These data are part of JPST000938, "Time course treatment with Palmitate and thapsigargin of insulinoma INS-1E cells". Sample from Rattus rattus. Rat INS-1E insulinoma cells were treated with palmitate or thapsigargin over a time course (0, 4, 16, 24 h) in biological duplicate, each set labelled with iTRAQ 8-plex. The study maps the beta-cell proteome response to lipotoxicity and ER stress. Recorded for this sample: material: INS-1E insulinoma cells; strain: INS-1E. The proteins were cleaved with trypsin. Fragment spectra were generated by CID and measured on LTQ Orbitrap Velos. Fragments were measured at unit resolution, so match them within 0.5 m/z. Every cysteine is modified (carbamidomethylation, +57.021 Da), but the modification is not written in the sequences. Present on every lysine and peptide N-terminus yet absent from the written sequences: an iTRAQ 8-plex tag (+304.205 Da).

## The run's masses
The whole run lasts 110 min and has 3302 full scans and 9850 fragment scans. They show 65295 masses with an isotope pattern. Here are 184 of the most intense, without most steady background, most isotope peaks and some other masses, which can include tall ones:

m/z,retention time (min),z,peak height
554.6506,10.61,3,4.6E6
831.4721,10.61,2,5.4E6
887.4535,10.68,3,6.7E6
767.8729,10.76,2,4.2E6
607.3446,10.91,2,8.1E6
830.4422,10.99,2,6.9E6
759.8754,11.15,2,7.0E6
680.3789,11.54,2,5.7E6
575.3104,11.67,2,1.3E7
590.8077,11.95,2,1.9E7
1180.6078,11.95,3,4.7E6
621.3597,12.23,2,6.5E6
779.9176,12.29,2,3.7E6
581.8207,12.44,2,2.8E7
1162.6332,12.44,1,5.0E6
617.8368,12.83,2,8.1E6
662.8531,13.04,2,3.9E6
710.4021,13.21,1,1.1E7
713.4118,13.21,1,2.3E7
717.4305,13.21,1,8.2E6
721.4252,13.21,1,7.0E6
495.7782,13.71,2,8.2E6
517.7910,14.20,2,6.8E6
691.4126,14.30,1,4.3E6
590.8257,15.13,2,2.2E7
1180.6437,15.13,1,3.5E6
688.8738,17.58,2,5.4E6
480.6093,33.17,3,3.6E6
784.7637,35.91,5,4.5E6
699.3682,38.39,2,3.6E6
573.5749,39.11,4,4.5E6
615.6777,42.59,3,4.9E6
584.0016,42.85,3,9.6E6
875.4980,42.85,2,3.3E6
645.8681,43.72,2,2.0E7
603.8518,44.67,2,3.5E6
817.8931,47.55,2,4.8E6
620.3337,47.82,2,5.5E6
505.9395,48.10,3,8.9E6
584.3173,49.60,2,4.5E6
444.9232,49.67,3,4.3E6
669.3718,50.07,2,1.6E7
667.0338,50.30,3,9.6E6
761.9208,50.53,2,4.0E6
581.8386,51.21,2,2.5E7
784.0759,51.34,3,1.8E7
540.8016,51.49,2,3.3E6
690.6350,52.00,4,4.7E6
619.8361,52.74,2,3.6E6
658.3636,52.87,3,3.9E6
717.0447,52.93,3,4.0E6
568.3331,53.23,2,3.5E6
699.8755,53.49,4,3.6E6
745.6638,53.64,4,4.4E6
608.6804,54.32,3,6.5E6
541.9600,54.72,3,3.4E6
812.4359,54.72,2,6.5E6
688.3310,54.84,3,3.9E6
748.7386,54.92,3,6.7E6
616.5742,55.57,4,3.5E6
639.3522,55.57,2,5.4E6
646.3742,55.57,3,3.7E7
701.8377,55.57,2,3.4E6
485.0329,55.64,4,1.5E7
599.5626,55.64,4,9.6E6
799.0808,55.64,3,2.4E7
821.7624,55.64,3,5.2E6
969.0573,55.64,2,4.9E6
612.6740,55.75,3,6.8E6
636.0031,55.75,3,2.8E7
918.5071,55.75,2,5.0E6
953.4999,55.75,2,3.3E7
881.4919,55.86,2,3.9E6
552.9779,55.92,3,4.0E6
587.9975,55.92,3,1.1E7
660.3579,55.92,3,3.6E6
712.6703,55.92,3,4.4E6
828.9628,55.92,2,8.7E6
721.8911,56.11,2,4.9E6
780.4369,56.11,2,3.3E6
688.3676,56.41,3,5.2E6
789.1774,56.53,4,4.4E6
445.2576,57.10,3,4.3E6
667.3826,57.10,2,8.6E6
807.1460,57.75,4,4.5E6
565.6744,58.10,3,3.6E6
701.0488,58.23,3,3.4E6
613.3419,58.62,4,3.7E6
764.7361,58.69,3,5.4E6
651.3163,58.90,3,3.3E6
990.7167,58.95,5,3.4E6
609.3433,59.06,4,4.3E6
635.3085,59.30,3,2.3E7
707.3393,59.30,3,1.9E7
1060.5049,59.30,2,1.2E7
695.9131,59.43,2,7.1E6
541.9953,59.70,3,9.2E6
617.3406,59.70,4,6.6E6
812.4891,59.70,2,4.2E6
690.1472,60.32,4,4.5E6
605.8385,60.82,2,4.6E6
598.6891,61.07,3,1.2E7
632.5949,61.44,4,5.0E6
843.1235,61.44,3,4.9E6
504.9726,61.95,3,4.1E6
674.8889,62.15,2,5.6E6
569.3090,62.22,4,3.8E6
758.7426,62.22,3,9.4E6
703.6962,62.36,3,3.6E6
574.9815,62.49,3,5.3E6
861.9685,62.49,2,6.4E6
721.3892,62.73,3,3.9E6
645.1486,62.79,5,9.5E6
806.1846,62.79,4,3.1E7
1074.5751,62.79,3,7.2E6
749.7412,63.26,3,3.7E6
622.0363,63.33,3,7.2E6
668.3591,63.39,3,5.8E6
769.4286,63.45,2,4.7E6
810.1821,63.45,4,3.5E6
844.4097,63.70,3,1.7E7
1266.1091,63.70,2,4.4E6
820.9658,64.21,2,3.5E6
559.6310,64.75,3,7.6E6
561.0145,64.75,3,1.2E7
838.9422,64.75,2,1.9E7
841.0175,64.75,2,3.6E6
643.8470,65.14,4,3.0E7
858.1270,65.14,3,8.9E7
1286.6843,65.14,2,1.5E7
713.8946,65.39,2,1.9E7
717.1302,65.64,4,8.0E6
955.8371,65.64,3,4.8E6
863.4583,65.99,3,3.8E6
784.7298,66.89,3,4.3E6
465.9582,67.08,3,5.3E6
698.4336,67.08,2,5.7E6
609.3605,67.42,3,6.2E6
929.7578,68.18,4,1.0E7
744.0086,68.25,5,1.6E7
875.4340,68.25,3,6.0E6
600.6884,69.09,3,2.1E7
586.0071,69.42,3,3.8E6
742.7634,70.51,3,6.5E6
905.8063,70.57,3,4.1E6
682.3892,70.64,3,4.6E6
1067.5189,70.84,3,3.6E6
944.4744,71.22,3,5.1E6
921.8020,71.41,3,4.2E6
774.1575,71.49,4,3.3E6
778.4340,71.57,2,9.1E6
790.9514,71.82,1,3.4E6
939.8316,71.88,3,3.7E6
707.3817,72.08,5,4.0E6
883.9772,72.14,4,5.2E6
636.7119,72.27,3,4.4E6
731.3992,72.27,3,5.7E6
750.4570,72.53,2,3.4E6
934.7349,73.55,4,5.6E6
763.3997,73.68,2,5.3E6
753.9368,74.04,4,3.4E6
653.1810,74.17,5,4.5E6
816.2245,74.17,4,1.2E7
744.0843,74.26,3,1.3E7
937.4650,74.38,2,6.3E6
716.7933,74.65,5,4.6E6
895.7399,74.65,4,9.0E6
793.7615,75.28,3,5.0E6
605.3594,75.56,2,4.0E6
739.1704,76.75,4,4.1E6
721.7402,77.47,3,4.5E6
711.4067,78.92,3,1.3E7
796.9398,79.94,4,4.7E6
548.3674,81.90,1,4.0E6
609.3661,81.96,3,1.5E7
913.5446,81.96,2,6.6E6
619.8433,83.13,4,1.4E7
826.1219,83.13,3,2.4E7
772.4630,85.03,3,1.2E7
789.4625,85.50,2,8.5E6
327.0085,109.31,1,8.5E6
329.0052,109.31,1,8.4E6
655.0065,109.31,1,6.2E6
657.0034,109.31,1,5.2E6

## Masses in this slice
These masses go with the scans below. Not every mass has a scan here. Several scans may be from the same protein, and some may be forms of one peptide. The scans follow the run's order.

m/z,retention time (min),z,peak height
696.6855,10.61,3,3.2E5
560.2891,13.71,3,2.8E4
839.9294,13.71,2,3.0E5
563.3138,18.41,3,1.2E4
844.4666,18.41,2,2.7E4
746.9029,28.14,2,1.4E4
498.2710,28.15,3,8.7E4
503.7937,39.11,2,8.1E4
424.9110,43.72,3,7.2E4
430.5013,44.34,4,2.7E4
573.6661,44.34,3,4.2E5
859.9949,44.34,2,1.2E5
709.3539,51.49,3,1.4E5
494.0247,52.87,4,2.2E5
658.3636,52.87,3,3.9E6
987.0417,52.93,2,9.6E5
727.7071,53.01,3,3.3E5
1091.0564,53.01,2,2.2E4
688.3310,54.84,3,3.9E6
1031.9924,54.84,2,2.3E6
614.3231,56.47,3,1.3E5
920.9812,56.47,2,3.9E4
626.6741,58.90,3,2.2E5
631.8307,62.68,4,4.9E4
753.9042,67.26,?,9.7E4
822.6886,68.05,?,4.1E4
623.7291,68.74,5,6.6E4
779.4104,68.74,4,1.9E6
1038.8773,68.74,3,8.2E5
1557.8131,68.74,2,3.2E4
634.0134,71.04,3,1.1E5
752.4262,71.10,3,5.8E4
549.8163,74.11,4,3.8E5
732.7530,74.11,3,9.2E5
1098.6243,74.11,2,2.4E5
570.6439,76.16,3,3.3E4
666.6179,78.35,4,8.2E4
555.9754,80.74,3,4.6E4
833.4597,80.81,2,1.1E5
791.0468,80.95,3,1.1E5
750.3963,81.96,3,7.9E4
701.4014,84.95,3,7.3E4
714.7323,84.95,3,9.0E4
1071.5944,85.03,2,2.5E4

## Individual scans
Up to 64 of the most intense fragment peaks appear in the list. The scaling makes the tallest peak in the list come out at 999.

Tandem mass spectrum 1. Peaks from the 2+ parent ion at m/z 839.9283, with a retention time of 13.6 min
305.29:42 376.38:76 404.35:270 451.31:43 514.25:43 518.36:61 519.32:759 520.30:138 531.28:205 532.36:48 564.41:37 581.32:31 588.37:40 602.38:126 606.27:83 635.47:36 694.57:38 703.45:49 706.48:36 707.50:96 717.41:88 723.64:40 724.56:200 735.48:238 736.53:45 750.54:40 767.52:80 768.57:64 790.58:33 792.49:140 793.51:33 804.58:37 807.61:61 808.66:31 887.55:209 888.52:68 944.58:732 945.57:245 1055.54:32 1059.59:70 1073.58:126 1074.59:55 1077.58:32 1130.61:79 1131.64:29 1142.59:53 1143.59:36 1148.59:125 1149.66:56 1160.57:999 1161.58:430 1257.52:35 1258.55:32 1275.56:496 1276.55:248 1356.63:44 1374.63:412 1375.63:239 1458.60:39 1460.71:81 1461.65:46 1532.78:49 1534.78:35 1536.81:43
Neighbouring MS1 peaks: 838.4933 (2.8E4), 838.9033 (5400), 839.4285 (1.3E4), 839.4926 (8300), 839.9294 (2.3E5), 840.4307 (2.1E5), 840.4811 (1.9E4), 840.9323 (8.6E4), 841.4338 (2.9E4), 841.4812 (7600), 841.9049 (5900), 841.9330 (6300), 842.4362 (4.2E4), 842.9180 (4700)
Fragment assignments: 531.28 = y5; 602.38 = y6 +A; 703.45 = y7 +T; 790.58 = y8 +S; 887.55 = y9 +P; 944.58 = y10 +G; 1073.58 = y11 +E; 1160.57 = y12 +S; 1275.56 = y13 +D; 404.35 = b1 +V; 519.32 = b2 +D; 606.27 = b3 +S; 735.48 = b4 +E; 792.49 = b5 +G; 1077.58 = b8 +PST; 1148.59 = b9 +A; 514.25 = y5-NH3; 1055.54 = y11-H2O; 1142.59 = y12-H2O; 1257.52 = y13-H2O; 588.37 = b3-H2O; 717.41 = b4-H2O; 1059.59 = b8-H2O; 1130.61 = b9-H2O; 376.38 = a1; 707.50 = a4; 520.30 = b2 iso1; 532.36 = y5 iso1; 736.53 = b4 iso1; 793.51 = b5 iso1; 888.52 = y9 iso1; 945.57 = y10 iso1; 1074.59 = y11 iso1; 1149.66 = b9 iso1; 1161.58 = y12 iso1; 1276.55 = y13 iso1
Peptide: VDSEGPSTAPSATR (confidence 0.99)

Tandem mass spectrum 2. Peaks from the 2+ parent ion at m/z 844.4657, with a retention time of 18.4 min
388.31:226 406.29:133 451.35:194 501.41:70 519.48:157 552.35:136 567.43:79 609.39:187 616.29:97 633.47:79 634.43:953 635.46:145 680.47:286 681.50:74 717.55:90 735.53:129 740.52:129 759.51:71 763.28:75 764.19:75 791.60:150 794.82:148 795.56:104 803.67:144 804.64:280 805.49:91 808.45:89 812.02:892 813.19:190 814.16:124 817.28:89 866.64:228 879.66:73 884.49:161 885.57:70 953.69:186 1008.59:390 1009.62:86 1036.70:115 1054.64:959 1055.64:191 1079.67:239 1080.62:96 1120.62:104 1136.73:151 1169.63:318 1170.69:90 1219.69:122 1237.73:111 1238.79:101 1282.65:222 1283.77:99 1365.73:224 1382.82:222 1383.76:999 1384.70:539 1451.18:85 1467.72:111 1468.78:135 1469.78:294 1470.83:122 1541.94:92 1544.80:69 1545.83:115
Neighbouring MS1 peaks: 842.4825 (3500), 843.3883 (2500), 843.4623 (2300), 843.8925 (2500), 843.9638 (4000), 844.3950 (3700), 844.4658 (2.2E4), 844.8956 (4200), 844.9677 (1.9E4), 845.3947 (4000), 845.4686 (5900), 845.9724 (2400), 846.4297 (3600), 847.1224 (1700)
Fragment assignments: 451.35 = y1 +K; 552.35 = y2 +T; 609.39 = y3 +G; 680.47 = y4 +A; 866.64 = y6 +GE; 953.69 = y7 +S; 1054.64 = y8 +T; 1169.63 = y9 +D; 1282.65 = y10 +L; 406.29 = b1 +T; 519.48 = b2 +L; 634.43 = b3 +D; 735.53 = b4 +T; 879.66 = b6 +SG; 1008.59 = b7 +E; 1079.67 = b8 +A; 1136.73 = b9 +G; 1237.73 = b10 +T; 501.41 = b2-H2O; 717.55 = b4-H2O; 1219.69 = b10-H2O; 635.46 = b3 iso1; 681.50 = y4 iso1; 1009.62 = b7 iso1; 1055.64 = y8 iso1; 1080.62 = b8 iso1; 1170.69 = y9 iso1; 1238.79 = b10 iso1; 1283.77 = y10 iso1
Peptide: TLDTSGEAGTK (confidence 0.99)

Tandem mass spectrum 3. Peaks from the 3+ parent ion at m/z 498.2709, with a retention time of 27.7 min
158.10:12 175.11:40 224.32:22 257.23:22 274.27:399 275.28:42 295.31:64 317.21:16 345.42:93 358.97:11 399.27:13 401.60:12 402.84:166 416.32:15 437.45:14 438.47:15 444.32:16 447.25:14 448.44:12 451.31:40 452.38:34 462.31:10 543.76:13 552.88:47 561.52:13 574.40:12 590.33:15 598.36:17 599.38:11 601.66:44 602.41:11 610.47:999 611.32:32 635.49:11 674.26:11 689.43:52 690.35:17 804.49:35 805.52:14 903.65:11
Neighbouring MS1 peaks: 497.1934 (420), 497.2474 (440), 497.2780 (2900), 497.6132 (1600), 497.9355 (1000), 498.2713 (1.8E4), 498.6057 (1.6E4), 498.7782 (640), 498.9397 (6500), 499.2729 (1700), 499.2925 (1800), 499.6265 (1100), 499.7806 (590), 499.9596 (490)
Fragment assignments: 175.11 = y1 +R; 274.27 = y2 +V; 590.33 = y5 +SND; 552.88 = b7²⁺; 610.47 = b8²⁺ +D; 257.23 = y2-NH3; 451.31 = y8-H2O²⁺; 345.42 = y6²⁺ or b3²⁺; 402.84 = y7²⁺ or b4²⁺
Peptide: RLDDVSNDVR (confidence 0.99)

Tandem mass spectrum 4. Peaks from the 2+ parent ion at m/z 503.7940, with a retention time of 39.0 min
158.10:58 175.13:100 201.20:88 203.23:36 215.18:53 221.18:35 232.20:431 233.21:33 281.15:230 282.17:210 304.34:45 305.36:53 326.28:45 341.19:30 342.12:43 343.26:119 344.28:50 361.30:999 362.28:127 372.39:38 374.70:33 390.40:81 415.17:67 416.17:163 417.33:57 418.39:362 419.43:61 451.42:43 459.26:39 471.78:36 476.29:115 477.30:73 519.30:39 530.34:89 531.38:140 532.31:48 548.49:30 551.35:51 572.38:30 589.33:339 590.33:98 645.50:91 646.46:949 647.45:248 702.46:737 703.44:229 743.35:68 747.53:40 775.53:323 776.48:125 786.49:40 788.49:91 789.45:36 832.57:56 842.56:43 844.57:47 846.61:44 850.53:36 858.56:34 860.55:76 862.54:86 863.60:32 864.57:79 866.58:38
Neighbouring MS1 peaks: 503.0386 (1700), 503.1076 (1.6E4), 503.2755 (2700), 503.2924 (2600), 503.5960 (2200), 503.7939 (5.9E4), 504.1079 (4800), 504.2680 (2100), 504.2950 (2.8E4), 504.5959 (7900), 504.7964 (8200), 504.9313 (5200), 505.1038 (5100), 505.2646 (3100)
Fragment assignments: no ion series assigned
Peptide: none found

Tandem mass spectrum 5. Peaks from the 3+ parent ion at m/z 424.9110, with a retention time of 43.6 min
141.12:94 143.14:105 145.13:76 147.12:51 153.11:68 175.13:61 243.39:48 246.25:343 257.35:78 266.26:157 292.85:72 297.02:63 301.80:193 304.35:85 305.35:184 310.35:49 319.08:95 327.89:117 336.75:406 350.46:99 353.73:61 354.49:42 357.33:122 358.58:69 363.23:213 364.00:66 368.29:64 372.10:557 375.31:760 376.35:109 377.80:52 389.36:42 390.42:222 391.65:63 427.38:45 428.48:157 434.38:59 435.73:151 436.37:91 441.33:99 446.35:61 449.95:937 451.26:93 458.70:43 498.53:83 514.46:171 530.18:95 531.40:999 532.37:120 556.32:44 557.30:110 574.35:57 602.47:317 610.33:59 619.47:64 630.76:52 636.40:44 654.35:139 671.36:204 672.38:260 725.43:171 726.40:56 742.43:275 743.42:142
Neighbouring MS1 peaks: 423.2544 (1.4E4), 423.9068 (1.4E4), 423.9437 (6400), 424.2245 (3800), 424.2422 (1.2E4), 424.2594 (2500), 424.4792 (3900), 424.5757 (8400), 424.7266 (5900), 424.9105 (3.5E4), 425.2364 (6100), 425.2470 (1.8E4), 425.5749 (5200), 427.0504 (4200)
Fragment assignments: 175.13 = y1 +R; 246.25 = y2 +A; 375.31 = y3 +E; 446.35 = y4 +A; 574.35 = y5 +Q; 671.36 = y6 +D(-18.01); 742.43 = y7 +A; 372.10 = y7²⁺; 428.48 = y8²⁺ +L; 531.40 = b2 +LL; 602.47 = b3 +A; 350.46 = b4²⁺ +D(-18.01); 449.95 = b6²⁺ +QA; 514.46 = b7²⁺ +E; 556.32 = y5-H2O; 557.30 = y5-NH3; 654.35 = y6-NH3; 725.43 = y7-NH3; 390.42 = a1; 376.35 = y3 iso1; 532.37 = b2 iso1; 726.40 = y7-NH3 iso1; 743.42 = y7 iso1
Peptide: LLAD(-18.01)QAEAR (confidence 0.90)

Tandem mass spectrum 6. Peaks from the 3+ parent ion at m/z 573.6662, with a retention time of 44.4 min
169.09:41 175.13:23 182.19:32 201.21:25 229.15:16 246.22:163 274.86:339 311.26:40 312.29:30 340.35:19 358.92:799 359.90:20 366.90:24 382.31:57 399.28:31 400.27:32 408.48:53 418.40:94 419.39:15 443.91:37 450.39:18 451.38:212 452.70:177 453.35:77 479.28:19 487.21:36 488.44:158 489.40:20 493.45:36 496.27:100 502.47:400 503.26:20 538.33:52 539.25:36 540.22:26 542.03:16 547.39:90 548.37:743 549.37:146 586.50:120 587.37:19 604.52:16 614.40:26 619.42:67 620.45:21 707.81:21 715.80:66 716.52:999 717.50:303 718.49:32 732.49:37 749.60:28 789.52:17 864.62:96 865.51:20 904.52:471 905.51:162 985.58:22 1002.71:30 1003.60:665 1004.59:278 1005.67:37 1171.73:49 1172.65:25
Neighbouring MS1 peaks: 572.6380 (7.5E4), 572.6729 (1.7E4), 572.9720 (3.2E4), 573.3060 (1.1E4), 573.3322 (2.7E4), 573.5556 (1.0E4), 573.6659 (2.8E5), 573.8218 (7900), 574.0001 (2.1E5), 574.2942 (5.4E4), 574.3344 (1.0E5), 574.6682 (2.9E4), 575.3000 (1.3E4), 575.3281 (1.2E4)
Fragment assignments: 451.38 = y1 +K; 548.37 = y2 +P; 274.86 = y2²⁺; 619.42 = y3 +A; 716.52 = y4 +P; 358.92 = y4²⁺; 408.48 = y5²⁺ +V; 418.40 = b1 +L; 547.39 = b2 +E; 732.49 = b4 +GQ; 789.52 = b5 +G; 904.52 = b6 +D; 452.70 = b6²⁺; 1003.60 = b7 +V; 502.47 = b7²⁺; 1171.73 = b9 +PA; 443.91 = b6-H2O²⁺; 985.58 = b7-H2O; 493.45 = b7-H2O²⁺; 586.50 = b9²⁺ or b3-H2O; 419.39 = b1 iso1; 549.37 = y2 iso1; 620.45 = y3 iso1; 717.50 = y4 iso1; 905.51 = b6 iso1; 1004.59 = b7 iso1
Peptide: LEGQGDVPAPK (confidence 0.99)

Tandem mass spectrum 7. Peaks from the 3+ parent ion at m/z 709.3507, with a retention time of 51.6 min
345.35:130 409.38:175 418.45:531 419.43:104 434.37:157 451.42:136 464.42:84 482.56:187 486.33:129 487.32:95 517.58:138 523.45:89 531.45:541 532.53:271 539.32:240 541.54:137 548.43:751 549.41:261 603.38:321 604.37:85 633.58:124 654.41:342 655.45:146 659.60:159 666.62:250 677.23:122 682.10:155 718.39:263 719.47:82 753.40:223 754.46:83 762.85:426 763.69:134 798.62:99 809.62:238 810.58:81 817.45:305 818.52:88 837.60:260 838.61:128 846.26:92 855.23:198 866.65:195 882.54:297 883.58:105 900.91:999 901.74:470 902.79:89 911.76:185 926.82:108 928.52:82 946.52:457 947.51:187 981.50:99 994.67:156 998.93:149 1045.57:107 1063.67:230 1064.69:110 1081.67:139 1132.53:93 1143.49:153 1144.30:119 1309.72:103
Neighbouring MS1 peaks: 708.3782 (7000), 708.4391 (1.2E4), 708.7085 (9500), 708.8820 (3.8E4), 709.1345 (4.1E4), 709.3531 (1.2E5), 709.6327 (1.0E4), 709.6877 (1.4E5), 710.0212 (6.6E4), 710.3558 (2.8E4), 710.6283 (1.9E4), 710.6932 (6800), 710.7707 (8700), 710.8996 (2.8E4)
Fragment assignments: 409.38 = y3 +SM(+15.99)R; 603.38 = y5 +GH; 718.39 = y6 +D; 817.45 = y7 +V; 946.52 = y8 +E; 1045.57 = y9 +V; 523.45 = y9²⁺; 1132.53 = y10 +S; 659.60 = y12²⁺ +GQ; 798.62 = y14²⁺ +YN(+0.98); 855.23 = y15²⁺ +L; 418.45 = b1 +I; 531.45 = b2 +L; 809.62 = b4 +YN(+0.98); 866.65 = b5 +G; 994.67 = b6 +Q; 1081.67 = b7 +S; 1309.72 = b9 +VE; 762.85 = b11²⁺ +VD; 928.52 = y8-H2O; 1063.67 = b7-H2O; 666.62 = a3; 419.43 = b1 iso1; 604.37 = y5 iso1; 719.47 = y6 iso1; 810.58 = b4 iso1; 818.52 = y7 iso1; 947.51 = y8 iso1
Peptide: ILYN(+0.98)GQSVEVDGHSM(+15.99)R (confidence 0.95)

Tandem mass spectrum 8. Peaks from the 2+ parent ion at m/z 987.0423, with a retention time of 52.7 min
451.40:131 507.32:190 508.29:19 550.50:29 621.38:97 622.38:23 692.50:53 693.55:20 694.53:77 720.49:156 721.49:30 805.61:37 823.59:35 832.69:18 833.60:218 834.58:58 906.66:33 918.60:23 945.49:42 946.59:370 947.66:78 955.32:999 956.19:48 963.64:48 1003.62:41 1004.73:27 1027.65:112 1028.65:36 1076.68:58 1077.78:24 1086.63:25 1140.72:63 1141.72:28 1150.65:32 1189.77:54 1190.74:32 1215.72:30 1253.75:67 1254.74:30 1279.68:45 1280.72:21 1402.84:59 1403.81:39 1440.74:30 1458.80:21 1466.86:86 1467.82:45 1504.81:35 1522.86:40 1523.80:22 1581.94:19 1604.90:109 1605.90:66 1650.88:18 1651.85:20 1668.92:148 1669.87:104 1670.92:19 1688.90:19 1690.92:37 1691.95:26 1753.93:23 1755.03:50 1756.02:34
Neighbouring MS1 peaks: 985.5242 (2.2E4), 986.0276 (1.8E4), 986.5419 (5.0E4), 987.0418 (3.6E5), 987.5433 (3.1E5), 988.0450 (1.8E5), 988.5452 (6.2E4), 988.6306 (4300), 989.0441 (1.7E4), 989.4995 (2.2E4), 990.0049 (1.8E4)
Fragment assignments: 451.40 = y1 +K; 550.50 = y2 +V; 694.53 = y4 +GS; 823.59 = y5 +E; 1027.65 = y7 +GM(+15.99); 1140.72 = y8 +L; 1253.75 = y9 +L; 1466.86 = y11 +NV; 1581.94 = y12 +D; 507.32 = b2 +SD; 621.38 = b3 +N; 720.49 = b4 +V; 833.60 = b5 +L; 946.59 = b6 +L; 1003.62 = b7 +G; 1150.65 = b8 +M(+15.99); 1279.68 = b9 +E; 1522.86 = b12 +GSV; 1504.81 = b12-H2O; 692.50 = a4; 918.60 = a6; 508.29 = b2 iso1; 622.38 = b3 iso1; 721.49 = b4 iso1; 834.58 = b5 iso1; 947.66 = b6 iso1; 1004.73 = b7 iso1; 1028.65 = y7 iso1; 1141.72 = y8 iso1; 1254.74 = y9 iso1; 1280.72 = b9 iso1; 1467.82 = y11 iso1; 1523.80 = b12 iso1
Peptide: SDNVLLGM(+15.99)EGSVK (confidence 0.99)

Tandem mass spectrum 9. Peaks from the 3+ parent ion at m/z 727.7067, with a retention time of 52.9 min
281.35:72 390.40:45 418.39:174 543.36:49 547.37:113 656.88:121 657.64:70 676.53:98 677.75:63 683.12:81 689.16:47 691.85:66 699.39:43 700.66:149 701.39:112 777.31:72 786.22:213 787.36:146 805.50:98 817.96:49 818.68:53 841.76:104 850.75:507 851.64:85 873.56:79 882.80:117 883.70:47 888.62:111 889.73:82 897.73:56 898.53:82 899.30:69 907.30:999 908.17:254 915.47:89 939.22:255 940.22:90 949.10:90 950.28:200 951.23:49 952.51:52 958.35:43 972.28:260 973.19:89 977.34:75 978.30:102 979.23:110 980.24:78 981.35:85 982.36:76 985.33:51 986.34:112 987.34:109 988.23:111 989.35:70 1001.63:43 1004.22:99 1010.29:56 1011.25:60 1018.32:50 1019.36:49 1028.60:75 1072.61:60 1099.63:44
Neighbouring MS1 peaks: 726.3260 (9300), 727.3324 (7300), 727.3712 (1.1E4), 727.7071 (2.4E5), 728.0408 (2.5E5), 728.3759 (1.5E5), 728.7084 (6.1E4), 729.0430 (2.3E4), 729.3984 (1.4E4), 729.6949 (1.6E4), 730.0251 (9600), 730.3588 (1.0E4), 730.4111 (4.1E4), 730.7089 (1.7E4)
Fragment assignments: 281.35 = y4²⁺; 689.16 = y11²⁺; 817.96 = y13²⁺ +EE; 882.80 = y14²⁺ +E; 418.39 = b1 +I; 547.37 = b2 +E; 676.53 = b3 +E; 805.50 = b4 +E; 952.51 = b5 +M(+15.99); 1004.22 = b14²⁺; 543.36 = y4-H2O; 1028.60 = y8-NH3; 1099.63 = y9-NH3; 390.40 = a1
Peptide: IEEEM(+15.99)LALQNERTER (confidence 0.99)

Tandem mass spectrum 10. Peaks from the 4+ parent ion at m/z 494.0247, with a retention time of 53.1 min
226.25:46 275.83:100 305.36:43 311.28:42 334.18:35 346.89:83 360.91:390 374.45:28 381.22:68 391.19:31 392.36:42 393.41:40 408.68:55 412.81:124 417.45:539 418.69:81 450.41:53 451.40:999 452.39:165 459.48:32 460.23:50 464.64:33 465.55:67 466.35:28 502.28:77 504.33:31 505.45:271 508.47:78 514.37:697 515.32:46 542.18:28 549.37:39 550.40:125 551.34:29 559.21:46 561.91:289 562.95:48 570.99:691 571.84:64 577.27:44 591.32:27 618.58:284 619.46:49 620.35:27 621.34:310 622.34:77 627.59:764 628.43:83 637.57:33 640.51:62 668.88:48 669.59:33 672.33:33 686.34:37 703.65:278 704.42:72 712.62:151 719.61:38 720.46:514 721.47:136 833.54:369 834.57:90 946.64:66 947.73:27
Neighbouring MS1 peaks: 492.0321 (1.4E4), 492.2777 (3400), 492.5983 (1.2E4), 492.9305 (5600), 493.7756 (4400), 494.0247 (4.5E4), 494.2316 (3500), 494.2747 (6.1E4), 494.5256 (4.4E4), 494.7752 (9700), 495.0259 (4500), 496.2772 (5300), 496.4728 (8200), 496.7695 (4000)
Same neutral mass as scan 8, at another charge and at about the same time. Shared peaks include that scan's b3, b4, b5, b6, y1 and y2.
Fragment assignments: 451.40 = y1 +K; 226.25 = y1²⁺; 550.40 = y2 +V; 275.83 = y2²⁺; 637.57 = y3 +S; 514.37 = y7²⁺; 570.99 = y8²⁺ +L; 627.59 = y9²⁺ +L; 392.36 = b1 +S; 621.34 = b3 +DN; 720.46 = b4 +V; 360.91 = b4²⁺; 833.54 = b5 +L; 417.45 = b5²⁺; 946.64 = b6 +L; 640.51 = b9²⁺ +GM(+15.99)E; 712.62 = b11²⁺ +GS; 505.45 = y7-H2O²⁺; 561.91 = y8-H2O²⁺; 618.58 = y9-H2O²⁺; 703.65 = b11-H2O²⁺; 452.39 = y1 iso1; 551.34 = y2 iso1; 622.34 = b3 iso1; 721.47 = b4 iso1; 834.57 = b5 iso1; 947.73 = b6 iso1
Peptide: SDNVLLGM(+15.99)EGSVK (confidence 0.99)

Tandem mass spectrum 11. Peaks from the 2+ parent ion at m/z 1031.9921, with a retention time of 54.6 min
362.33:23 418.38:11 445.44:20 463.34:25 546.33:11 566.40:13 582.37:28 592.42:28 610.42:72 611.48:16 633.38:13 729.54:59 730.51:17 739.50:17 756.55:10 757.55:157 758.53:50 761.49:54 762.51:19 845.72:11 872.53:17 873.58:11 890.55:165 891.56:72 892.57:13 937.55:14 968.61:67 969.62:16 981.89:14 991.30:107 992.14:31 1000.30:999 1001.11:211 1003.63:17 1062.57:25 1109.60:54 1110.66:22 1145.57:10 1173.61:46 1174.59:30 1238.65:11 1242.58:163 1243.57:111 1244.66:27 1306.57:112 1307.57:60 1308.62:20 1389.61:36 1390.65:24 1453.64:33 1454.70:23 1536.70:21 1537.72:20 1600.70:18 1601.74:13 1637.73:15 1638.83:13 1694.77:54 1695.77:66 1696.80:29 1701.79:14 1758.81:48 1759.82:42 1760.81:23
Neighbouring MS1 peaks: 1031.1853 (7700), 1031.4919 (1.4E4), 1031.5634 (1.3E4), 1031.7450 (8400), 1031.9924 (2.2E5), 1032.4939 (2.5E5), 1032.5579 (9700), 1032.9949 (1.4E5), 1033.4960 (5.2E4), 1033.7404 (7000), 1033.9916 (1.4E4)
Fragment assignments: 546.33 = y5; 633.38 = y6 +S; 761.49 = y8 +GA; 890.55 = y9 +E; 1062.57 = y11 +GD; 1306.57 = y13 +PM(+15.99); 1453.64 = y14 +F; 362.33 = b1 +G; 463.34 = b2 +T; 610.42 = b3 +F; 757.55 = b4 +F; 1173.61 = b8; 592.42 = b3-H2O; 582.37 = a3; 729.54 = a4; 611.48 = b3 iso1; 758.53 = b4 iso1; 762.51 = y8 iso1; 891.56 = y9 iso1; 1174.59 = b8 iso1; 1307.57 = y13 iso1; 1454.70 = y14 iso1
Peptide: GTFFPM(+15.99)GDEGASSQVGR (confidence 0.99)

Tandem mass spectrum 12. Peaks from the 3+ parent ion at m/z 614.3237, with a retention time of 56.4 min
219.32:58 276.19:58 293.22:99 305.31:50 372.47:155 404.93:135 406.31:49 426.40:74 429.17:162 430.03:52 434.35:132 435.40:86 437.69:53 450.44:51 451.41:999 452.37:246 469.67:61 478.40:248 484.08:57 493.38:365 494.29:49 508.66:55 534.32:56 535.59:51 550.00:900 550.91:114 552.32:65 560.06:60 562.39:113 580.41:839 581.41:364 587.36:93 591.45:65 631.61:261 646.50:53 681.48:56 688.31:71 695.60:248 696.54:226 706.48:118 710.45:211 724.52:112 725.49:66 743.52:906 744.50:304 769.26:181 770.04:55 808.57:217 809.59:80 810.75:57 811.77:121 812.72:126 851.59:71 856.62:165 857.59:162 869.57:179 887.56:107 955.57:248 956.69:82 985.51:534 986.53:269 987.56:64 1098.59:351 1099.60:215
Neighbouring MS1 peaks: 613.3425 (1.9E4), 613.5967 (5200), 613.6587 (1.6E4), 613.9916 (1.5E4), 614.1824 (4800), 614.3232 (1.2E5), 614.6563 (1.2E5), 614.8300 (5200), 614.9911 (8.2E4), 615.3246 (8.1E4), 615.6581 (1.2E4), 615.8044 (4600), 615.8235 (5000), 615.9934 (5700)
Fragment assignments: 451.41 = y1 +K; 580.41 = y2 +E; 743.52 = y3 +Y; 372.47 = y3²⁺; 856.62 = y4 +I; 695.60 = y8²⁺; 710.45 = b3 +M(+15.99)EE; 985.51 = b5 +FQ; 1098.59 = b6 +I; 550.00 = b6²⁺; 631.61 = b7²⁺ +Y; 434.35 = y1-NH3; 562.39 = y2-H2O; 429.17 = y4²⁺ or b4²⁺; 744.50 = y3 iso1; 986.53 = b5 iso1; 1099.60 = b6 iso1
Peptide: M(+15.99)EEFQIYEK (confidence 0.99)

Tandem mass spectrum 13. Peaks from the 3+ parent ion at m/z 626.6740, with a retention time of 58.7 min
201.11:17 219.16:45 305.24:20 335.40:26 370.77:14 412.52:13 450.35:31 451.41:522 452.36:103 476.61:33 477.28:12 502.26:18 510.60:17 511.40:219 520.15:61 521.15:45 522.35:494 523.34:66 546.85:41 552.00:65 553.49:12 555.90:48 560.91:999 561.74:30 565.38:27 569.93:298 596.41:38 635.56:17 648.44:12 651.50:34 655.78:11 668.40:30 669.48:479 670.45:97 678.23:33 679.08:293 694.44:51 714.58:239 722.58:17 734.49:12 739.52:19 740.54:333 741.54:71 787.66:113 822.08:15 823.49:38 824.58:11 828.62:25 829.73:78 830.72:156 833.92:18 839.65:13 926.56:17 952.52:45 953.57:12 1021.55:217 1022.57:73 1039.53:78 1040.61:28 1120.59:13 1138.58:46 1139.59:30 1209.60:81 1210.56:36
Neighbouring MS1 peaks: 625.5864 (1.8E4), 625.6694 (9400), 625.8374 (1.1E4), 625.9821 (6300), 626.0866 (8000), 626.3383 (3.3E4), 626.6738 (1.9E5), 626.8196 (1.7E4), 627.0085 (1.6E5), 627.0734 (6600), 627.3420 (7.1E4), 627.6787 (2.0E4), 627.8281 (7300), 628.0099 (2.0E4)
Fragment assignments: 451.41 = y1 +K; 522.35 = y2 +A; 669.48 = y3 +F; 335.40 = y3²⁺; 740.54 = y4 +A; 565.38 = b2 +M(+15.99)L; 694.44 = b3 +E; 823.49 = b4 +E; 952.52 = b5 +E; 1039.53 = b6 +S; 1138.58 = b7 +V; 569.93 = b7²⁺; 1209.60 = b8 +A; 679.08 = b9²⁺ +F; 714.58 = b10²⁺ +A; 651.50 = y3-H2O; 1021.55 = b6-H2O; 511.40 = b6-H2O²⁺; 560.91 = b7-H2O²⁺; 596.41 = b8-H2O²⁺; 523.34 = y2 iso1; 670.45 = y3 iso1; 741.54 = y4 iso1; 824.58 = b4 iso1; 953.57 = b5 iso1; 1022.57 = b6-H2O iso1; 1040.61 = b6 iso1; 1139.59 = b7 iso1; 1210.56 = b8 iso1
Peptide: M(+15.99)LEEESVAFAK (confidence 0.99)

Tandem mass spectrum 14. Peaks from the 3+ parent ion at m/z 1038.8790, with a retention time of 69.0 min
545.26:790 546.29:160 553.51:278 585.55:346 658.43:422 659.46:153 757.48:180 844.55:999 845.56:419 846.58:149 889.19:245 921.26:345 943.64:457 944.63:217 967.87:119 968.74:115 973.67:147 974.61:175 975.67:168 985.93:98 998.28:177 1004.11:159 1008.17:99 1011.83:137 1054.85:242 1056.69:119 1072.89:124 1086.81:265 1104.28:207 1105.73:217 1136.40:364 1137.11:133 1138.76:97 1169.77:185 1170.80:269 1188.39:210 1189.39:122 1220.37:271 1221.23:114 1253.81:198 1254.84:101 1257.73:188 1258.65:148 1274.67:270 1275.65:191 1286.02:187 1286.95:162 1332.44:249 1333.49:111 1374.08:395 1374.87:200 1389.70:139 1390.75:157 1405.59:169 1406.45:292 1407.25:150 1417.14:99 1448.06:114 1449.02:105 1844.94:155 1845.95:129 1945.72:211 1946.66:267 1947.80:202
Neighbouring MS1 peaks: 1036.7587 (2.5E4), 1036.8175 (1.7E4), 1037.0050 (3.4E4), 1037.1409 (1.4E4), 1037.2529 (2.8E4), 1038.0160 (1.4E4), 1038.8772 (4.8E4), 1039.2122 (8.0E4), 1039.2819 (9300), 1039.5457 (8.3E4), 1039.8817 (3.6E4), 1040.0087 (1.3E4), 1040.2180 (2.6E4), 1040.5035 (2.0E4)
Fragment assignments: 545.26 = y5; 658.43 = y6 +L; 757.48 = y7 +V; 844.55 = y8 +S; 943.64 = y9 +V; 1056.69 = y10 +L; 1274.67 = y11 +W(+31.99); 1389.70 = y12 +D; 1844.94 = y16; 973.67 = y17²⁺ +T; 1332.44 = y21²⁺; 1054.85 = b4; 1169.77 = b5 +D; 585.55 = b5²⁺; 921.26 = b11²⁺; 1086.81 = b13²⁺ +W(+31.99)L; 1136.40 = b14²⁺ +V; 1286.02 = b17²⁺ +SVL; 1257.73 = y11-NH3; 1253.81 = b6-NH3; 1170.80 = b15-H2O²⁺; 1220.37 = b16-H2O²⁺; 546.29 = y5 iso1; 659.46 = y6 iso1; 845.56 = y8 iso1; 944.63 = y9 iso1; 1254.84 = b6-NH3 iso1; 1258.65 = y11-NH3 iso1; 1275.65 = y11 iso1; 1845.95 = y16 iso1
Peptide: M(+15.99)GLKDTPTQEDW(+31.99)LVSVLPEGSR (confidence 0.90)

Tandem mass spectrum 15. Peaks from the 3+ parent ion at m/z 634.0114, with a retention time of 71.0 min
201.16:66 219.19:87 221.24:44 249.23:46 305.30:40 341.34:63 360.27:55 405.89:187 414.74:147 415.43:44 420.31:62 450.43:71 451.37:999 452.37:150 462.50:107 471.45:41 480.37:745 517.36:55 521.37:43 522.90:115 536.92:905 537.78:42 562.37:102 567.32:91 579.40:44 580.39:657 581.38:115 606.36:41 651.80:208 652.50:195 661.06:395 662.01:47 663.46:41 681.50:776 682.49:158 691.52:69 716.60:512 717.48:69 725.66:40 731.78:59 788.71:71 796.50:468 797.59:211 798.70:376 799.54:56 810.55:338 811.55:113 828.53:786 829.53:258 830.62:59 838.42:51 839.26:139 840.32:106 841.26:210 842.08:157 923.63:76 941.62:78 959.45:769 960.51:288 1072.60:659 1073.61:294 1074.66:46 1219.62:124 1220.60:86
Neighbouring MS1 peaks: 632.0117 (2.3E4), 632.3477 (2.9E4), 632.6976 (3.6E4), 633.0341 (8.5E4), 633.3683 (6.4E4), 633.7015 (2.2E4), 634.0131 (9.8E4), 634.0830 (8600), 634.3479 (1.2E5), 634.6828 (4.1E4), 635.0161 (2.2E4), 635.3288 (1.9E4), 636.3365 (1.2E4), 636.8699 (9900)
Fragment assignments: 451.37 = y1 +K; 580.39 = y2 +E; 681.50 = y3 +T; 341.34 = y3²⁺; 828.53 = y4 +F; 414.74 = y4²⁺; 941.62 = y5 +I; 420.31 = b1 +D; 567.32 = b2 +F; 796.50 = b4 +TQ; 959.45 = b5 +Y; 480.37 = b5²⁺; 1072.60 = b6 +I; 536.92 = b6²⁺; 1219.62 = b7 +F; 661.06 = b8²⁺ +T; 725.66 = b9²⁺ +E; 562.37 = y2-H2O; 663.46 = y3-H2O; 810.55 = y4-H2O; 923.63 = y5-H2O; 462.50 = y5-H2O²⁺; 651.80 = b8-H2O²⁺; 716.60 = b9-H2O²⁺; 452.37 = y1 iso1; 581.38 = y2 iso1; 682.49 = y3 iso1; 797.59 = b4 iso1; 811.55 = y4-H2O iso1; 829.53 = y4 iso1; 960.51 = b5 iso1; 1073.61 = b6 iso1; 1220.60 = b7 iso1
Peptide: DFTQYIFTEK (confidence 0.99)

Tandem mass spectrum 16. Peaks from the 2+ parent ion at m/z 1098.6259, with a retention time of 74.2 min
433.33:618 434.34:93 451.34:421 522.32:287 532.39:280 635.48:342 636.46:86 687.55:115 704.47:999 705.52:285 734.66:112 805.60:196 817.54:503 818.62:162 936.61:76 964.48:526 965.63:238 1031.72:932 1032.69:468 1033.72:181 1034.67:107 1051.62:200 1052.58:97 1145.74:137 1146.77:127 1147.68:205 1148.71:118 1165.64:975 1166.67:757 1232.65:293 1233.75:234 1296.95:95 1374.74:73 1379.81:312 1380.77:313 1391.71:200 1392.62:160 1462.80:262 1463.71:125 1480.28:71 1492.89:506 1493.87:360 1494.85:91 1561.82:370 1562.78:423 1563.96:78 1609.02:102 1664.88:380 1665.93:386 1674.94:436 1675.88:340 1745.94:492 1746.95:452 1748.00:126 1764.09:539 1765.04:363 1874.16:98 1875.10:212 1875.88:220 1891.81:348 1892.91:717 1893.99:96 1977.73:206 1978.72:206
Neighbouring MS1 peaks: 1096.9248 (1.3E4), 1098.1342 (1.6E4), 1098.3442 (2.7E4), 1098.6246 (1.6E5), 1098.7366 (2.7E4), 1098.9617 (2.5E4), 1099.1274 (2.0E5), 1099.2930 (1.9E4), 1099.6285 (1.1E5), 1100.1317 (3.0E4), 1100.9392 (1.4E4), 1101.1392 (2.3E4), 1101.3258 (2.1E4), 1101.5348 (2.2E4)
Fragment assignments: 451.34 = y1 +K; 522.32 = y2 +A; 635.48 = y3 +L; 734.66 = y4 +V; 805.60 = y5 +A; 1031.72 = y7 +PE; 1145.74 = y8 +N; 1232.65 = y9 +S; 1379.81 = y10 +F; 1492.89 = y11 +I; 1664.88 = y13 +GD; 1764.09 = y14 +V; 433.33 = b1 +Q; 532.39 = b2 +V; 704.47 = b4 +GD; 817.54 = b5 +I; 964.48 = b6 +F; 1051.62 = b7 +S; 1165.64 = b8 +N; 1391.71 = b10 +PE; 1462.80 = b11 +A; 1561.82 = b12 +V; 1674.94 = b13 +L; 1745.94 = b14 +A; 1147.68 = b8-H2O; 1374.74 = b10-NH3; 936.61 = a6; 636.46 = y3 iso1; 705.52 = b4 iso1; 818.62 = b5 iso1; 965.63 = b6 iso1; 1032.69 = y7 iso1; 1052.58 = b7 iso1; 1148.71 = b8-H2O iso1; 1166.67 = b8 iso1; 1233.75 = y9 iso1; 1380.77 = y10 iso1; 1392.62 = b10 iso1; 1463.71 = b11 iso1; 1493.87 = y11 iso1; 1562.78 = b12 iso1; 1665.93 = y13 iso1; 1675.88 = b13 iso1; 1746.95 = b14 iso1; 1765.04 = y14 iso1
Peptide: QVGDIFSNPEAVLAK (confidence 0.99)

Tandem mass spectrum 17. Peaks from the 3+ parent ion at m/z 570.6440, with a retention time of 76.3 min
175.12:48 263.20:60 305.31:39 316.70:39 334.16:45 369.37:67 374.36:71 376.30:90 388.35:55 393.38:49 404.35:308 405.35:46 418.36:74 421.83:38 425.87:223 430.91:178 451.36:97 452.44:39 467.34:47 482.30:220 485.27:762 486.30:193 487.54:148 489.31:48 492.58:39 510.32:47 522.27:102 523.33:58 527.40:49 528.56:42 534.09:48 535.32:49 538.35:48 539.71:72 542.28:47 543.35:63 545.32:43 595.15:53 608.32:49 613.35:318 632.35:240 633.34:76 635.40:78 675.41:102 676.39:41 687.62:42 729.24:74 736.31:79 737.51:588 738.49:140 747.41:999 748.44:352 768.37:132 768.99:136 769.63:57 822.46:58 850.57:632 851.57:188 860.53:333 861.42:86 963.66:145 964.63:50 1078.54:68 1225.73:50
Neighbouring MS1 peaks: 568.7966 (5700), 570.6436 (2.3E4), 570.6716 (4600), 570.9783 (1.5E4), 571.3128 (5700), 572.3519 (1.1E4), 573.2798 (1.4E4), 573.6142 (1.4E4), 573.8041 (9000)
Fragment assignments: 175.12 = y1 +R; 388.35 = y3 +NV; 485.27 = y4 +P; 632.35 = y5 +M(+15.99); 316.70 = y5²⁺; 747.41 = y6 +D; 374.36 = y6²⁺; 860.53 = y7 +L; 430.91 = y7²⁺; 404.35 = b1 +V; 608.32 = b3 +FG; 737.51 = b4 +E; 850.57 = b5 +L; 425.87 = b5²⁺; 963.66 = b6 +L; 482.30 = b6²⁺; 1078.54 = b7 +D; 1225.73 = b8 +M(+15.99); 613.35 = b8²⁺; 768.37 = b11²⁺ +PNV; 467.34 = y4-H2O; 376.30 = a1; 405.35 = b1 iso1; 486.30 = y4 iso1; 633.34 = y5 iso1; 738.49 = b4 iso1; 748.44 = y6 iso1; 851.57 = b5 iso1; 861.42 = y7 iso1; 964.63 = b6 iso1
Peptide: VFGELLDM(+15.99)PNVR (confidence 0.99)

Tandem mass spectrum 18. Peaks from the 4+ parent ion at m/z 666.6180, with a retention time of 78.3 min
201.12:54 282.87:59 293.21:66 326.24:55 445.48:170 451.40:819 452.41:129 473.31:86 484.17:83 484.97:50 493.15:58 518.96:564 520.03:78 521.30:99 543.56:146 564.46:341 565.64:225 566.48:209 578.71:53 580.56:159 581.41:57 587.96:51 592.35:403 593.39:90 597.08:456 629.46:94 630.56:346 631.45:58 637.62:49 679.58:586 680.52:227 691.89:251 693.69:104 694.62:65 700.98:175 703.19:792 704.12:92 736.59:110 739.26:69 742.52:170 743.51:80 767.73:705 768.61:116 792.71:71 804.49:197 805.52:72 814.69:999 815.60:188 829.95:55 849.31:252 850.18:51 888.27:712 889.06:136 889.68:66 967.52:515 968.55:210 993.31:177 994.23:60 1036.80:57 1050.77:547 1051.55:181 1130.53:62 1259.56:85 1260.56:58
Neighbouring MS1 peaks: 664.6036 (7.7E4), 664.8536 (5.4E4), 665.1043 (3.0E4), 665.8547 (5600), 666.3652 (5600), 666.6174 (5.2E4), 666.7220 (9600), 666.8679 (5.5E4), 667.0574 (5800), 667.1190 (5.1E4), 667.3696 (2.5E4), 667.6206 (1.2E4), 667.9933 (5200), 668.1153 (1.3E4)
Fragment assignments: 451.40 = y1 +K; 564.46 = y2 +L; 282.87 = y2²⁺; 679.58 = y3 +D; 792.71 = y4 +I; 889.68 = y5 +P; 445.48 = y5²⁺; 518.96 = y6²⁺ +F; 597.08 = y7²⁺ +R; 703.19 = y9²⁺ +VI; 767.73 = y10²⁺ +E; 849.31 = y11²⁺ +Y; 521.30 = b2 +SE; 592.35 = b3 +A; 804.49 = b5 +PD; 967.52 = b6 +Y; 1130.53 = b7 +Y; 1259.56 = b8 +E; 630.56 = b8²⁺; 736.59 = b10²⁺ +VI; 814.69 = b11²⁺ +R; 888.27 = b12²⁺ +F; 993.31 = b14²⁺ +PI; 1050.77 = b15²⁺ +D; 452.41 = y1 iso1; 593.39 = b3 iso1; 680.52 = y3 iso1; 968.55 = b6 iso1; 1260.56 = b8 iso1
Peptide: SEAPDYYEVIRFPIDLK (confidence 0.99)

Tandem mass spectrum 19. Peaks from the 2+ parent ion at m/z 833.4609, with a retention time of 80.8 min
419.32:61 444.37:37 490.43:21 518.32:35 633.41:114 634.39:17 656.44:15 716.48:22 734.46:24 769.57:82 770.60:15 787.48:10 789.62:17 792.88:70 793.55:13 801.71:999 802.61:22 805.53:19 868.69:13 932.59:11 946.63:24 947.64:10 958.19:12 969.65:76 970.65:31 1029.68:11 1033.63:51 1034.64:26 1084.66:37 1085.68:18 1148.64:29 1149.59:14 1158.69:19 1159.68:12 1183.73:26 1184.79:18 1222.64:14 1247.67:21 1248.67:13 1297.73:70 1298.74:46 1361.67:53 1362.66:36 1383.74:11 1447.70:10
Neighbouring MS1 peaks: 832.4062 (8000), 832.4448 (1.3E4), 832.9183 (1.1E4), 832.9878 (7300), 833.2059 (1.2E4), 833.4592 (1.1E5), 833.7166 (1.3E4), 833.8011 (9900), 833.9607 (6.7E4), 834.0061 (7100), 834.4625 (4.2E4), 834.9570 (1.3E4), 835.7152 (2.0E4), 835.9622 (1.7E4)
Fragment assignments: 444.37 = y4; 1033.63 = y9; 1148.64 = y10 +D; 1247.67 = y11 +V; 419.32 = b1 +N; 518.32 = b2 +V; 633.41 = b3 +D; 734.46 = b4 +T; 946.63 = b6 +VL; 1222.64 = b8 +M(+15.99)E; 716.48 = b4-H2O; 490.43 = a2; 634.39 = b3 iso1; 947.64 = b6 iso1; 1034.64 = y9 iso1; 1149.59 = y10 iso1; 1248.67 = y11 iso1
Peptide: NVDTVLM(+15.99)ELGVR (confidence 0.99)

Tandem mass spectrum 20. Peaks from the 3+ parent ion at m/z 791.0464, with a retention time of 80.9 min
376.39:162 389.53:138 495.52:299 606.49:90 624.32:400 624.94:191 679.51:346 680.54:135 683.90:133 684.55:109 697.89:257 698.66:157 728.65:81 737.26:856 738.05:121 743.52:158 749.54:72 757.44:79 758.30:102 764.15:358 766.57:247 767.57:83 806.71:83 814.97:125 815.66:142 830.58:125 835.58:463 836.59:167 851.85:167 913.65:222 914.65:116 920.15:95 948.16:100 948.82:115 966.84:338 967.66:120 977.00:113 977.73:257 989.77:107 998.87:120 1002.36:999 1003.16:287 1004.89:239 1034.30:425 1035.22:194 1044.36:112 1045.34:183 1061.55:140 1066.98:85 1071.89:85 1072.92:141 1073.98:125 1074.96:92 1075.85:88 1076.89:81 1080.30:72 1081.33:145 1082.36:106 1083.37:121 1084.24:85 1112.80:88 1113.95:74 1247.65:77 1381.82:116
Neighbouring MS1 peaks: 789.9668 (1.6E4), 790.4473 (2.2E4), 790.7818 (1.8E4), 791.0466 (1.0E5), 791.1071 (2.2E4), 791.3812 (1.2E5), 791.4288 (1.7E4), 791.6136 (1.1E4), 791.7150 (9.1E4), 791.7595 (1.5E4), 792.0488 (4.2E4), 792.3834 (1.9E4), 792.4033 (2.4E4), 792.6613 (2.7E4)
Fragment assignments: 743.52 = y6; 830.58 = y7 +S; 977.73 = y8 +F; 758.30 = y12²⁺; 815.66 = y13²⁺ +D; 948.16 = y15²⁺ +E(+21.98)N; 998.87 = y16²⁺ +T; 376.39 = b1 +A; 1247.65 = b8; 624.32 = b8²⁺; 697.89 = b9²⁺ +F; 814.97 = b11²⁺ +FS; 920.15 = b13²⁺ +PL; 977.00 = b14²⁺ +N
Peptide: ATENDIYNFFSPLNPM(+15.99)R with a sodium ion in place of a proton (+21.982 Da) (unlocalised) (confidence 0.30); alternatively ATENDIYNFFSPLNP(+15.99)MR with a sodium ion in place of a proton (+21.982 Da); the site is not settled (confidence 0.05); alternatively something else (confidence 0.65)
These differ only in where the modification sits.

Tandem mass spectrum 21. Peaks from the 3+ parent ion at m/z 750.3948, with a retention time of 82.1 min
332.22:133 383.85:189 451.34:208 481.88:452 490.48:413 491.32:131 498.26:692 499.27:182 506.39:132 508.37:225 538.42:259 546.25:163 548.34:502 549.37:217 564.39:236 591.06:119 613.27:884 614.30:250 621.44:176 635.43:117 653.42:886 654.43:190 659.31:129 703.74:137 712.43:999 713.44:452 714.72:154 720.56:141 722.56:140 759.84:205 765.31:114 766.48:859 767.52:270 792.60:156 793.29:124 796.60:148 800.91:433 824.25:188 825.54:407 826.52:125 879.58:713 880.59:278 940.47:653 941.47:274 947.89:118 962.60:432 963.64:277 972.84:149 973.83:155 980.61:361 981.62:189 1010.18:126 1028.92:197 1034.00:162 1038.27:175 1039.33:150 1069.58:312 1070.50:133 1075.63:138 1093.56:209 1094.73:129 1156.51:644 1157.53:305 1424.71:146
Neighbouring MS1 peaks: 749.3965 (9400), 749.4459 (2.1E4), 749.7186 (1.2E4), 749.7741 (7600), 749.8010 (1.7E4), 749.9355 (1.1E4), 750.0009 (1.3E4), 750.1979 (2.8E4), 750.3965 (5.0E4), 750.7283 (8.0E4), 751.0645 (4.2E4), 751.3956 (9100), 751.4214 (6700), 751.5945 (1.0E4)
Fragment assignments: 498.26 = y4; 613.27 = y5 +D; 712.43 = y6 +V; 825.54 = y7 +I; 940.47 = y8 +D; 1069.58 = y9 +E; 1156.51 = y10 +S; 490.48 = b2 +GQ; 653.42 = b3 +Y; 766.48 = b4 +I; 879.58 = b5 +L; 980.61 = b6 +T; 1093.56 = b7 +L; 591.06 = b8²⁺ +S; 1424.71 = b10 +ED; 973.83 = b15²⁺; 1038.27 = b16²⁺ +E; 962.60 = b6-H2O; 1075.63 = b7-H2O; 635.43 = b3-H2O or y11²⁺; 491.32 = b2 iso1; 499.27 = y4 iso1; 614.30 = y5 iso1; 654.43 = b3 iso1; 713.44 = y6 iso1; 767.52 = b4 iso1; 826.52 = y7 iso1; 941.47 = y8 iso1; 981.62 = b6 iso1; 1070.50 = y9 iso1; 1094.73 = b7 iso1; 1157.53 = y10 iso1
Peptide: GQYILTLSEDIVDGHER (confidence 0.99)

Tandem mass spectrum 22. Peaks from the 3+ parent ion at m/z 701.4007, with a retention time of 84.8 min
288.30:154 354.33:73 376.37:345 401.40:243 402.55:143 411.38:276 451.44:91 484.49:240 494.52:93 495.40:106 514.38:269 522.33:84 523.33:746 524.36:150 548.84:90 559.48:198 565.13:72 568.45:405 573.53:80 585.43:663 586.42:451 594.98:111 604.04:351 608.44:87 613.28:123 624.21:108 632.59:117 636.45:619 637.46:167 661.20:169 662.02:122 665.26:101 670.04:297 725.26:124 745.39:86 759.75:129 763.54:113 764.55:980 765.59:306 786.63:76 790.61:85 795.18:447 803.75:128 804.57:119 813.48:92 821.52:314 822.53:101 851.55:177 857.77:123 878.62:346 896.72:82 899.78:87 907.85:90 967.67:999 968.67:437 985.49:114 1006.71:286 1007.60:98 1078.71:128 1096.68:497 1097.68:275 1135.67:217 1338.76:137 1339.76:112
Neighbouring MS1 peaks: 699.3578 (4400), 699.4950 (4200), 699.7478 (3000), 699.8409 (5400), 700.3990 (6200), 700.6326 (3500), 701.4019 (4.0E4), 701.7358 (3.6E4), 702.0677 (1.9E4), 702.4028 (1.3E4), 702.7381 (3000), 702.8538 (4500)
Fragment assignments: 288.30 = y2 +LR; 401.40 = y3 +L; 514.38 = y4 +L; 585.43 = y5 +A; 813.48 = y7 +DI; 896.72 = y8 +T(-18.01); 967.67 = y9 +A; 484.49 = y9²⁺; 1096.68 = y10 +E; 548.84 = y10²⁺; 613.28 = y11²⁺ +Q; 1338.76 = y13 +GG; 670.04 = y13²⁺; 790.61 = y15²⁺ +LQ; 376.37 = b1 +A; 523.33 = b2 +F; 636.45 = b3 +L; 764.55 = b4 +Q; 821.52 = b5 +G; 878.62 = b6 +G; 1006.71 = b7 +Q; 1135.67 = b8 +E; 568.45 = b8²⁺; 604.04 = b9²⁺ +A; 759.75 = b12²⁺ +T(-18.01)DI; 795.18 = b13²⁺ +A; 851.55 = b14²⁺ +L; 1078.71 = y10-H2O; 632.59 = y12-H2O²⁺; 559.48 = b8-H2O²⁺; 594.98 = b9-H2O²⁺; 495.40 = a2; 608.44 = a3; 524.36 = b2 iso1; 637.46 = b3 iso1; 765.59 = b4 iso1; 822.53 = b5 iso1; 968.67 = y9 iso1; 1007.60 = b7 iso1; 1097.68 = y10 iso1; 1339.76 = y13 iso1
Peptide: AFLQGGQEAT(-18.01)DIALLLR (confidence 0.80); alternatively AFLQGGQEATD(-18.01)IALLLR (confidence 0.10)
These differ only in where the modification sits.

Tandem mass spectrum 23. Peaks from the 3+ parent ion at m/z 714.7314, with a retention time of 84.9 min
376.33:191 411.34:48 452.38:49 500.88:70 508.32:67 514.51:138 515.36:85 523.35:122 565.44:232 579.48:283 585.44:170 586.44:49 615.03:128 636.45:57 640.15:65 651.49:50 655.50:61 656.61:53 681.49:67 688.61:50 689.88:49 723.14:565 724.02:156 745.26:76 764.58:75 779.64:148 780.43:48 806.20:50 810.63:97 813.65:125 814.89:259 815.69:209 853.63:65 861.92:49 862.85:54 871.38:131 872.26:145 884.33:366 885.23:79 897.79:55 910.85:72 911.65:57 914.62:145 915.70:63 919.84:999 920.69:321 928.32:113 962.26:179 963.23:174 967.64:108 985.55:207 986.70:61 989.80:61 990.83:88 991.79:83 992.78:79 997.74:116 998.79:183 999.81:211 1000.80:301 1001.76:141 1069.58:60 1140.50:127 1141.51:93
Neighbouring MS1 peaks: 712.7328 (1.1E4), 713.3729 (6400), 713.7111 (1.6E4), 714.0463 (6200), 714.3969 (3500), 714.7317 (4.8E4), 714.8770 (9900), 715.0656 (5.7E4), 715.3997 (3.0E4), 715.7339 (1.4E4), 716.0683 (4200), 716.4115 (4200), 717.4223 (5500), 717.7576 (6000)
Fragment assignments: 514.51 = y4; 585.44 = y5 +A; 813.65 = y7 +DI; 914.62 = y8 +T; 985.55 = y9 +A; 689.88 = y13²⁺; 810.63 = y15²⁺ +LQ; 884.33 = y16²⁺ +F; 376.33 = b1 +A; 523.35 = b2 +F; 636.45 = b3 +L; 764.58 = b4 +Q; 579.48 = b8²⁺; 615.03 = b9²⁺ +A; 723.14 = b11²⁺ +TD; 779.64 = b12²⁺ +I; 814.89 = b13²⁺ +A; 871.38 = b14²⁺ +L; 928.32 = b15²⁺ +L; 967.64 = y9-H2O; 586.44 = y5 iso1; 915.70 = y8 iso1; 986.70 = y9 iso1
Peptide: AFLQGGQEATDIALLLR with a sodium ion in place of a proton (+21.982 Da) (unlocalised) (confidence 0.90)

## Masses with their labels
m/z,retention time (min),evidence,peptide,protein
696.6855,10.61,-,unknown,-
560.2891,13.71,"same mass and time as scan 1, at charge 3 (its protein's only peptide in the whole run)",VDSEGPSTAPSATR,Mmtag2 (rests on one peptide)
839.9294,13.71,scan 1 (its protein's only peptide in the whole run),VDSEGPSTAPSATR,Mmtag2 (rests on one peptide)
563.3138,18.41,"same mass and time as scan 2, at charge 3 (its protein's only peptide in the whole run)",TLDTSGEAGTK,Hps6 (rests on one peptide)
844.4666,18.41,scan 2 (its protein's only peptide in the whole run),TLDTSGEAGTK,Hps6 (rests on one peptide)
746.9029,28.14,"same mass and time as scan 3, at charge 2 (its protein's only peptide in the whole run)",RLDDVSNDVR,Dnaaf5 (rests on one peptide)
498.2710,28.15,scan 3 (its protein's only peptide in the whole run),RLDDVSNDVR,Dnaaf5 (rests on one peptide)
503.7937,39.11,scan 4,unknown,-
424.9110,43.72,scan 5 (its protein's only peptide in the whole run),LLAD(-18.01)QAEAR,Rpl19 (rests on one peptide)
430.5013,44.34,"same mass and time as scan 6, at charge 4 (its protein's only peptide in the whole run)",LEGQGDVPAPK,Sugt1 (rests on one peptide)
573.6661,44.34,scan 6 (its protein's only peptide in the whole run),LEGQGDVPAPK,Sugt1 (rests on one peptide)
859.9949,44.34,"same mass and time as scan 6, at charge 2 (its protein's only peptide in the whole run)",LEGQGDVPAPK,Sugt1 (rests on one peptide)
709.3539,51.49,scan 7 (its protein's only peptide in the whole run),ILYN(+0.98)GQSVEVDGHSM(+15.99)R,Ptprf (rests on one peptide)
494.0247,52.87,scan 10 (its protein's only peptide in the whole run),SDNVLLGM(+15.99)EGSVK,Pak2 (rests on one peptide)
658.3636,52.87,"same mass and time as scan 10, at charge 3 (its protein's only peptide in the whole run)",SDNVLLGM(+15.99)EGSVK,Pak2 (rests on one peptide)
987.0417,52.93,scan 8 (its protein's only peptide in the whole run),SDNVLLGM(+15.99)EGSVK,Pak2 (rests on one peptide)
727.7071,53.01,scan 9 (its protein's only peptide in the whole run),IEEEM(+15.99)LALQNERTER,Taok1 (rests on one peptide)
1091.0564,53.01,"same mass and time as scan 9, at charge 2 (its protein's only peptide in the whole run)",IEEEM(+15.99)LALQNERTER,Taok1 (rests on one peptide)
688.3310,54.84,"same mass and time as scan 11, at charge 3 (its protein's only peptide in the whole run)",GTFFPM(+15.99)GDEGASSQVGR,Hdac6 (rests on one peptide)
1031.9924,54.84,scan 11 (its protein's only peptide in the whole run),GTFFPM(+15.99)GDEGASSQVGR,Hdac6 (rests on one peptide)
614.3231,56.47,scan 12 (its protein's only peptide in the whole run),M(+15.99)EEFQIYEK,Mcf2l (rests on one peptide)
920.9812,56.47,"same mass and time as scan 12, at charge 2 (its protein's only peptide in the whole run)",M(+15.99)EEFQIYEK,Mcf2l (rests on one peptide)
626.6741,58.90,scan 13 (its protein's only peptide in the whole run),M(+15.99)LEEESVAFAK,Septin10 (rests on one peptide)
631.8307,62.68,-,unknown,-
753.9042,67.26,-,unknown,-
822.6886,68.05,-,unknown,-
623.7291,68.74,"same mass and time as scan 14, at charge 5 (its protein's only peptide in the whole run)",M(+15.99)GLKDTPTQEDW(+31.99)LVSVLPEGSR,Xpnpep1 (rests on one peptide)
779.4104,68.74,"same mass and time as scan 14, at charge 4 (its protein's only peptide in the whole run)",M(+15.99)GLKDTPTQEDW(+31.99)LVSVLPEGSR,Xpnpep1 (rests on one peptide)
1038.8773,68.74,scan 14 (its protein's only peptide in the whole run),M(+15.99)GLKDTPTQEDW(+31.99)LVSVLPEGSR,Xpnpep1 (rests on one peptide)
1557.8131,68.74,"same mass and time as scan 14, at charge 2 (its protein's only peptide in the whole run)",M(+15.99)GLKDTPTQEDW(+31.99)LVSVLPEGSR,Xpnpep1 (rests on one peptide)
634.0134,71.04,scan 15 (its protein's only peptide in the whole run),DFTQYIFTEK,Naf1 (rests on one peptide)
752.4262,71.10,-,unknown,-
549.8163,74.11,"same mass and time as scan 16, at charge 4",QVGDIFSNPEAVLAK,Exoc5
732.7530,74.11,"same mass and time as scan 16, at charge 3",QVGDIFSNPEAVLAK,Exoc5
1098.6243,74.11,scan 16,QVGDIFSNPEAVLAK,Exoc5
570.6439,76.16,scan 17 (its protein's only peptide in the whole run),VFGELLDM(+15.99)PNVR,Cops7a (rests on one peptide)
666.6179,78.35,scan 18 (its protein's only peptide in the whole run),SEAPDYYEVIRFPIDLK,Kat2a (rests on one peptide)
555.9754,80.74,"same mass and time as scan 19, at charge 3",NVDTVLM(+15.99)ELGVR,Exoc5
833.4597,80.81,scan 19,NVDTVLM(+15.99)ELGVR,Exoc5
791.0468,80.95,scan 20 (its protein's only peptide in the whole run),ATENDIYNFFSPLNPM(+15.99)R with a sodium ion in place of a proton (+21.982 Da) (unlocalised) (only a guess),"Hnrnph2, if the peptide is right (rests on one peptide)"
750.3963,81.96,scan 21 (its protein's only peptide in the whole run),GQYILTLSEDIVDGHER,Kat5 (rests on one peptide)
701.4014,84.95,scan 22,AFLQGGQEAT(-18.01)DIALLLR (site uncertain),Dctn1
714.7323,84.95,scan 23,AFLQGGQEATDIALLLR with a sodium ion in place of a proton (+21.982 Da) (unlocalised),Dctn1
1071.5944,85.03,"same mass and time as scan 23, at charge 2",AFLQGGQEATDIALLLR with a sodium ion in place of a proton (+21.982 Da); the site is not settled,Dctn1

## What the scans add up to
- Scans 16 and 19: 2 peptides of Exocyst complex component 5 (Exoc5, P97878, Rattus norvegicus). These scans cover residues 260-274 and 598-609 of its 708 residues.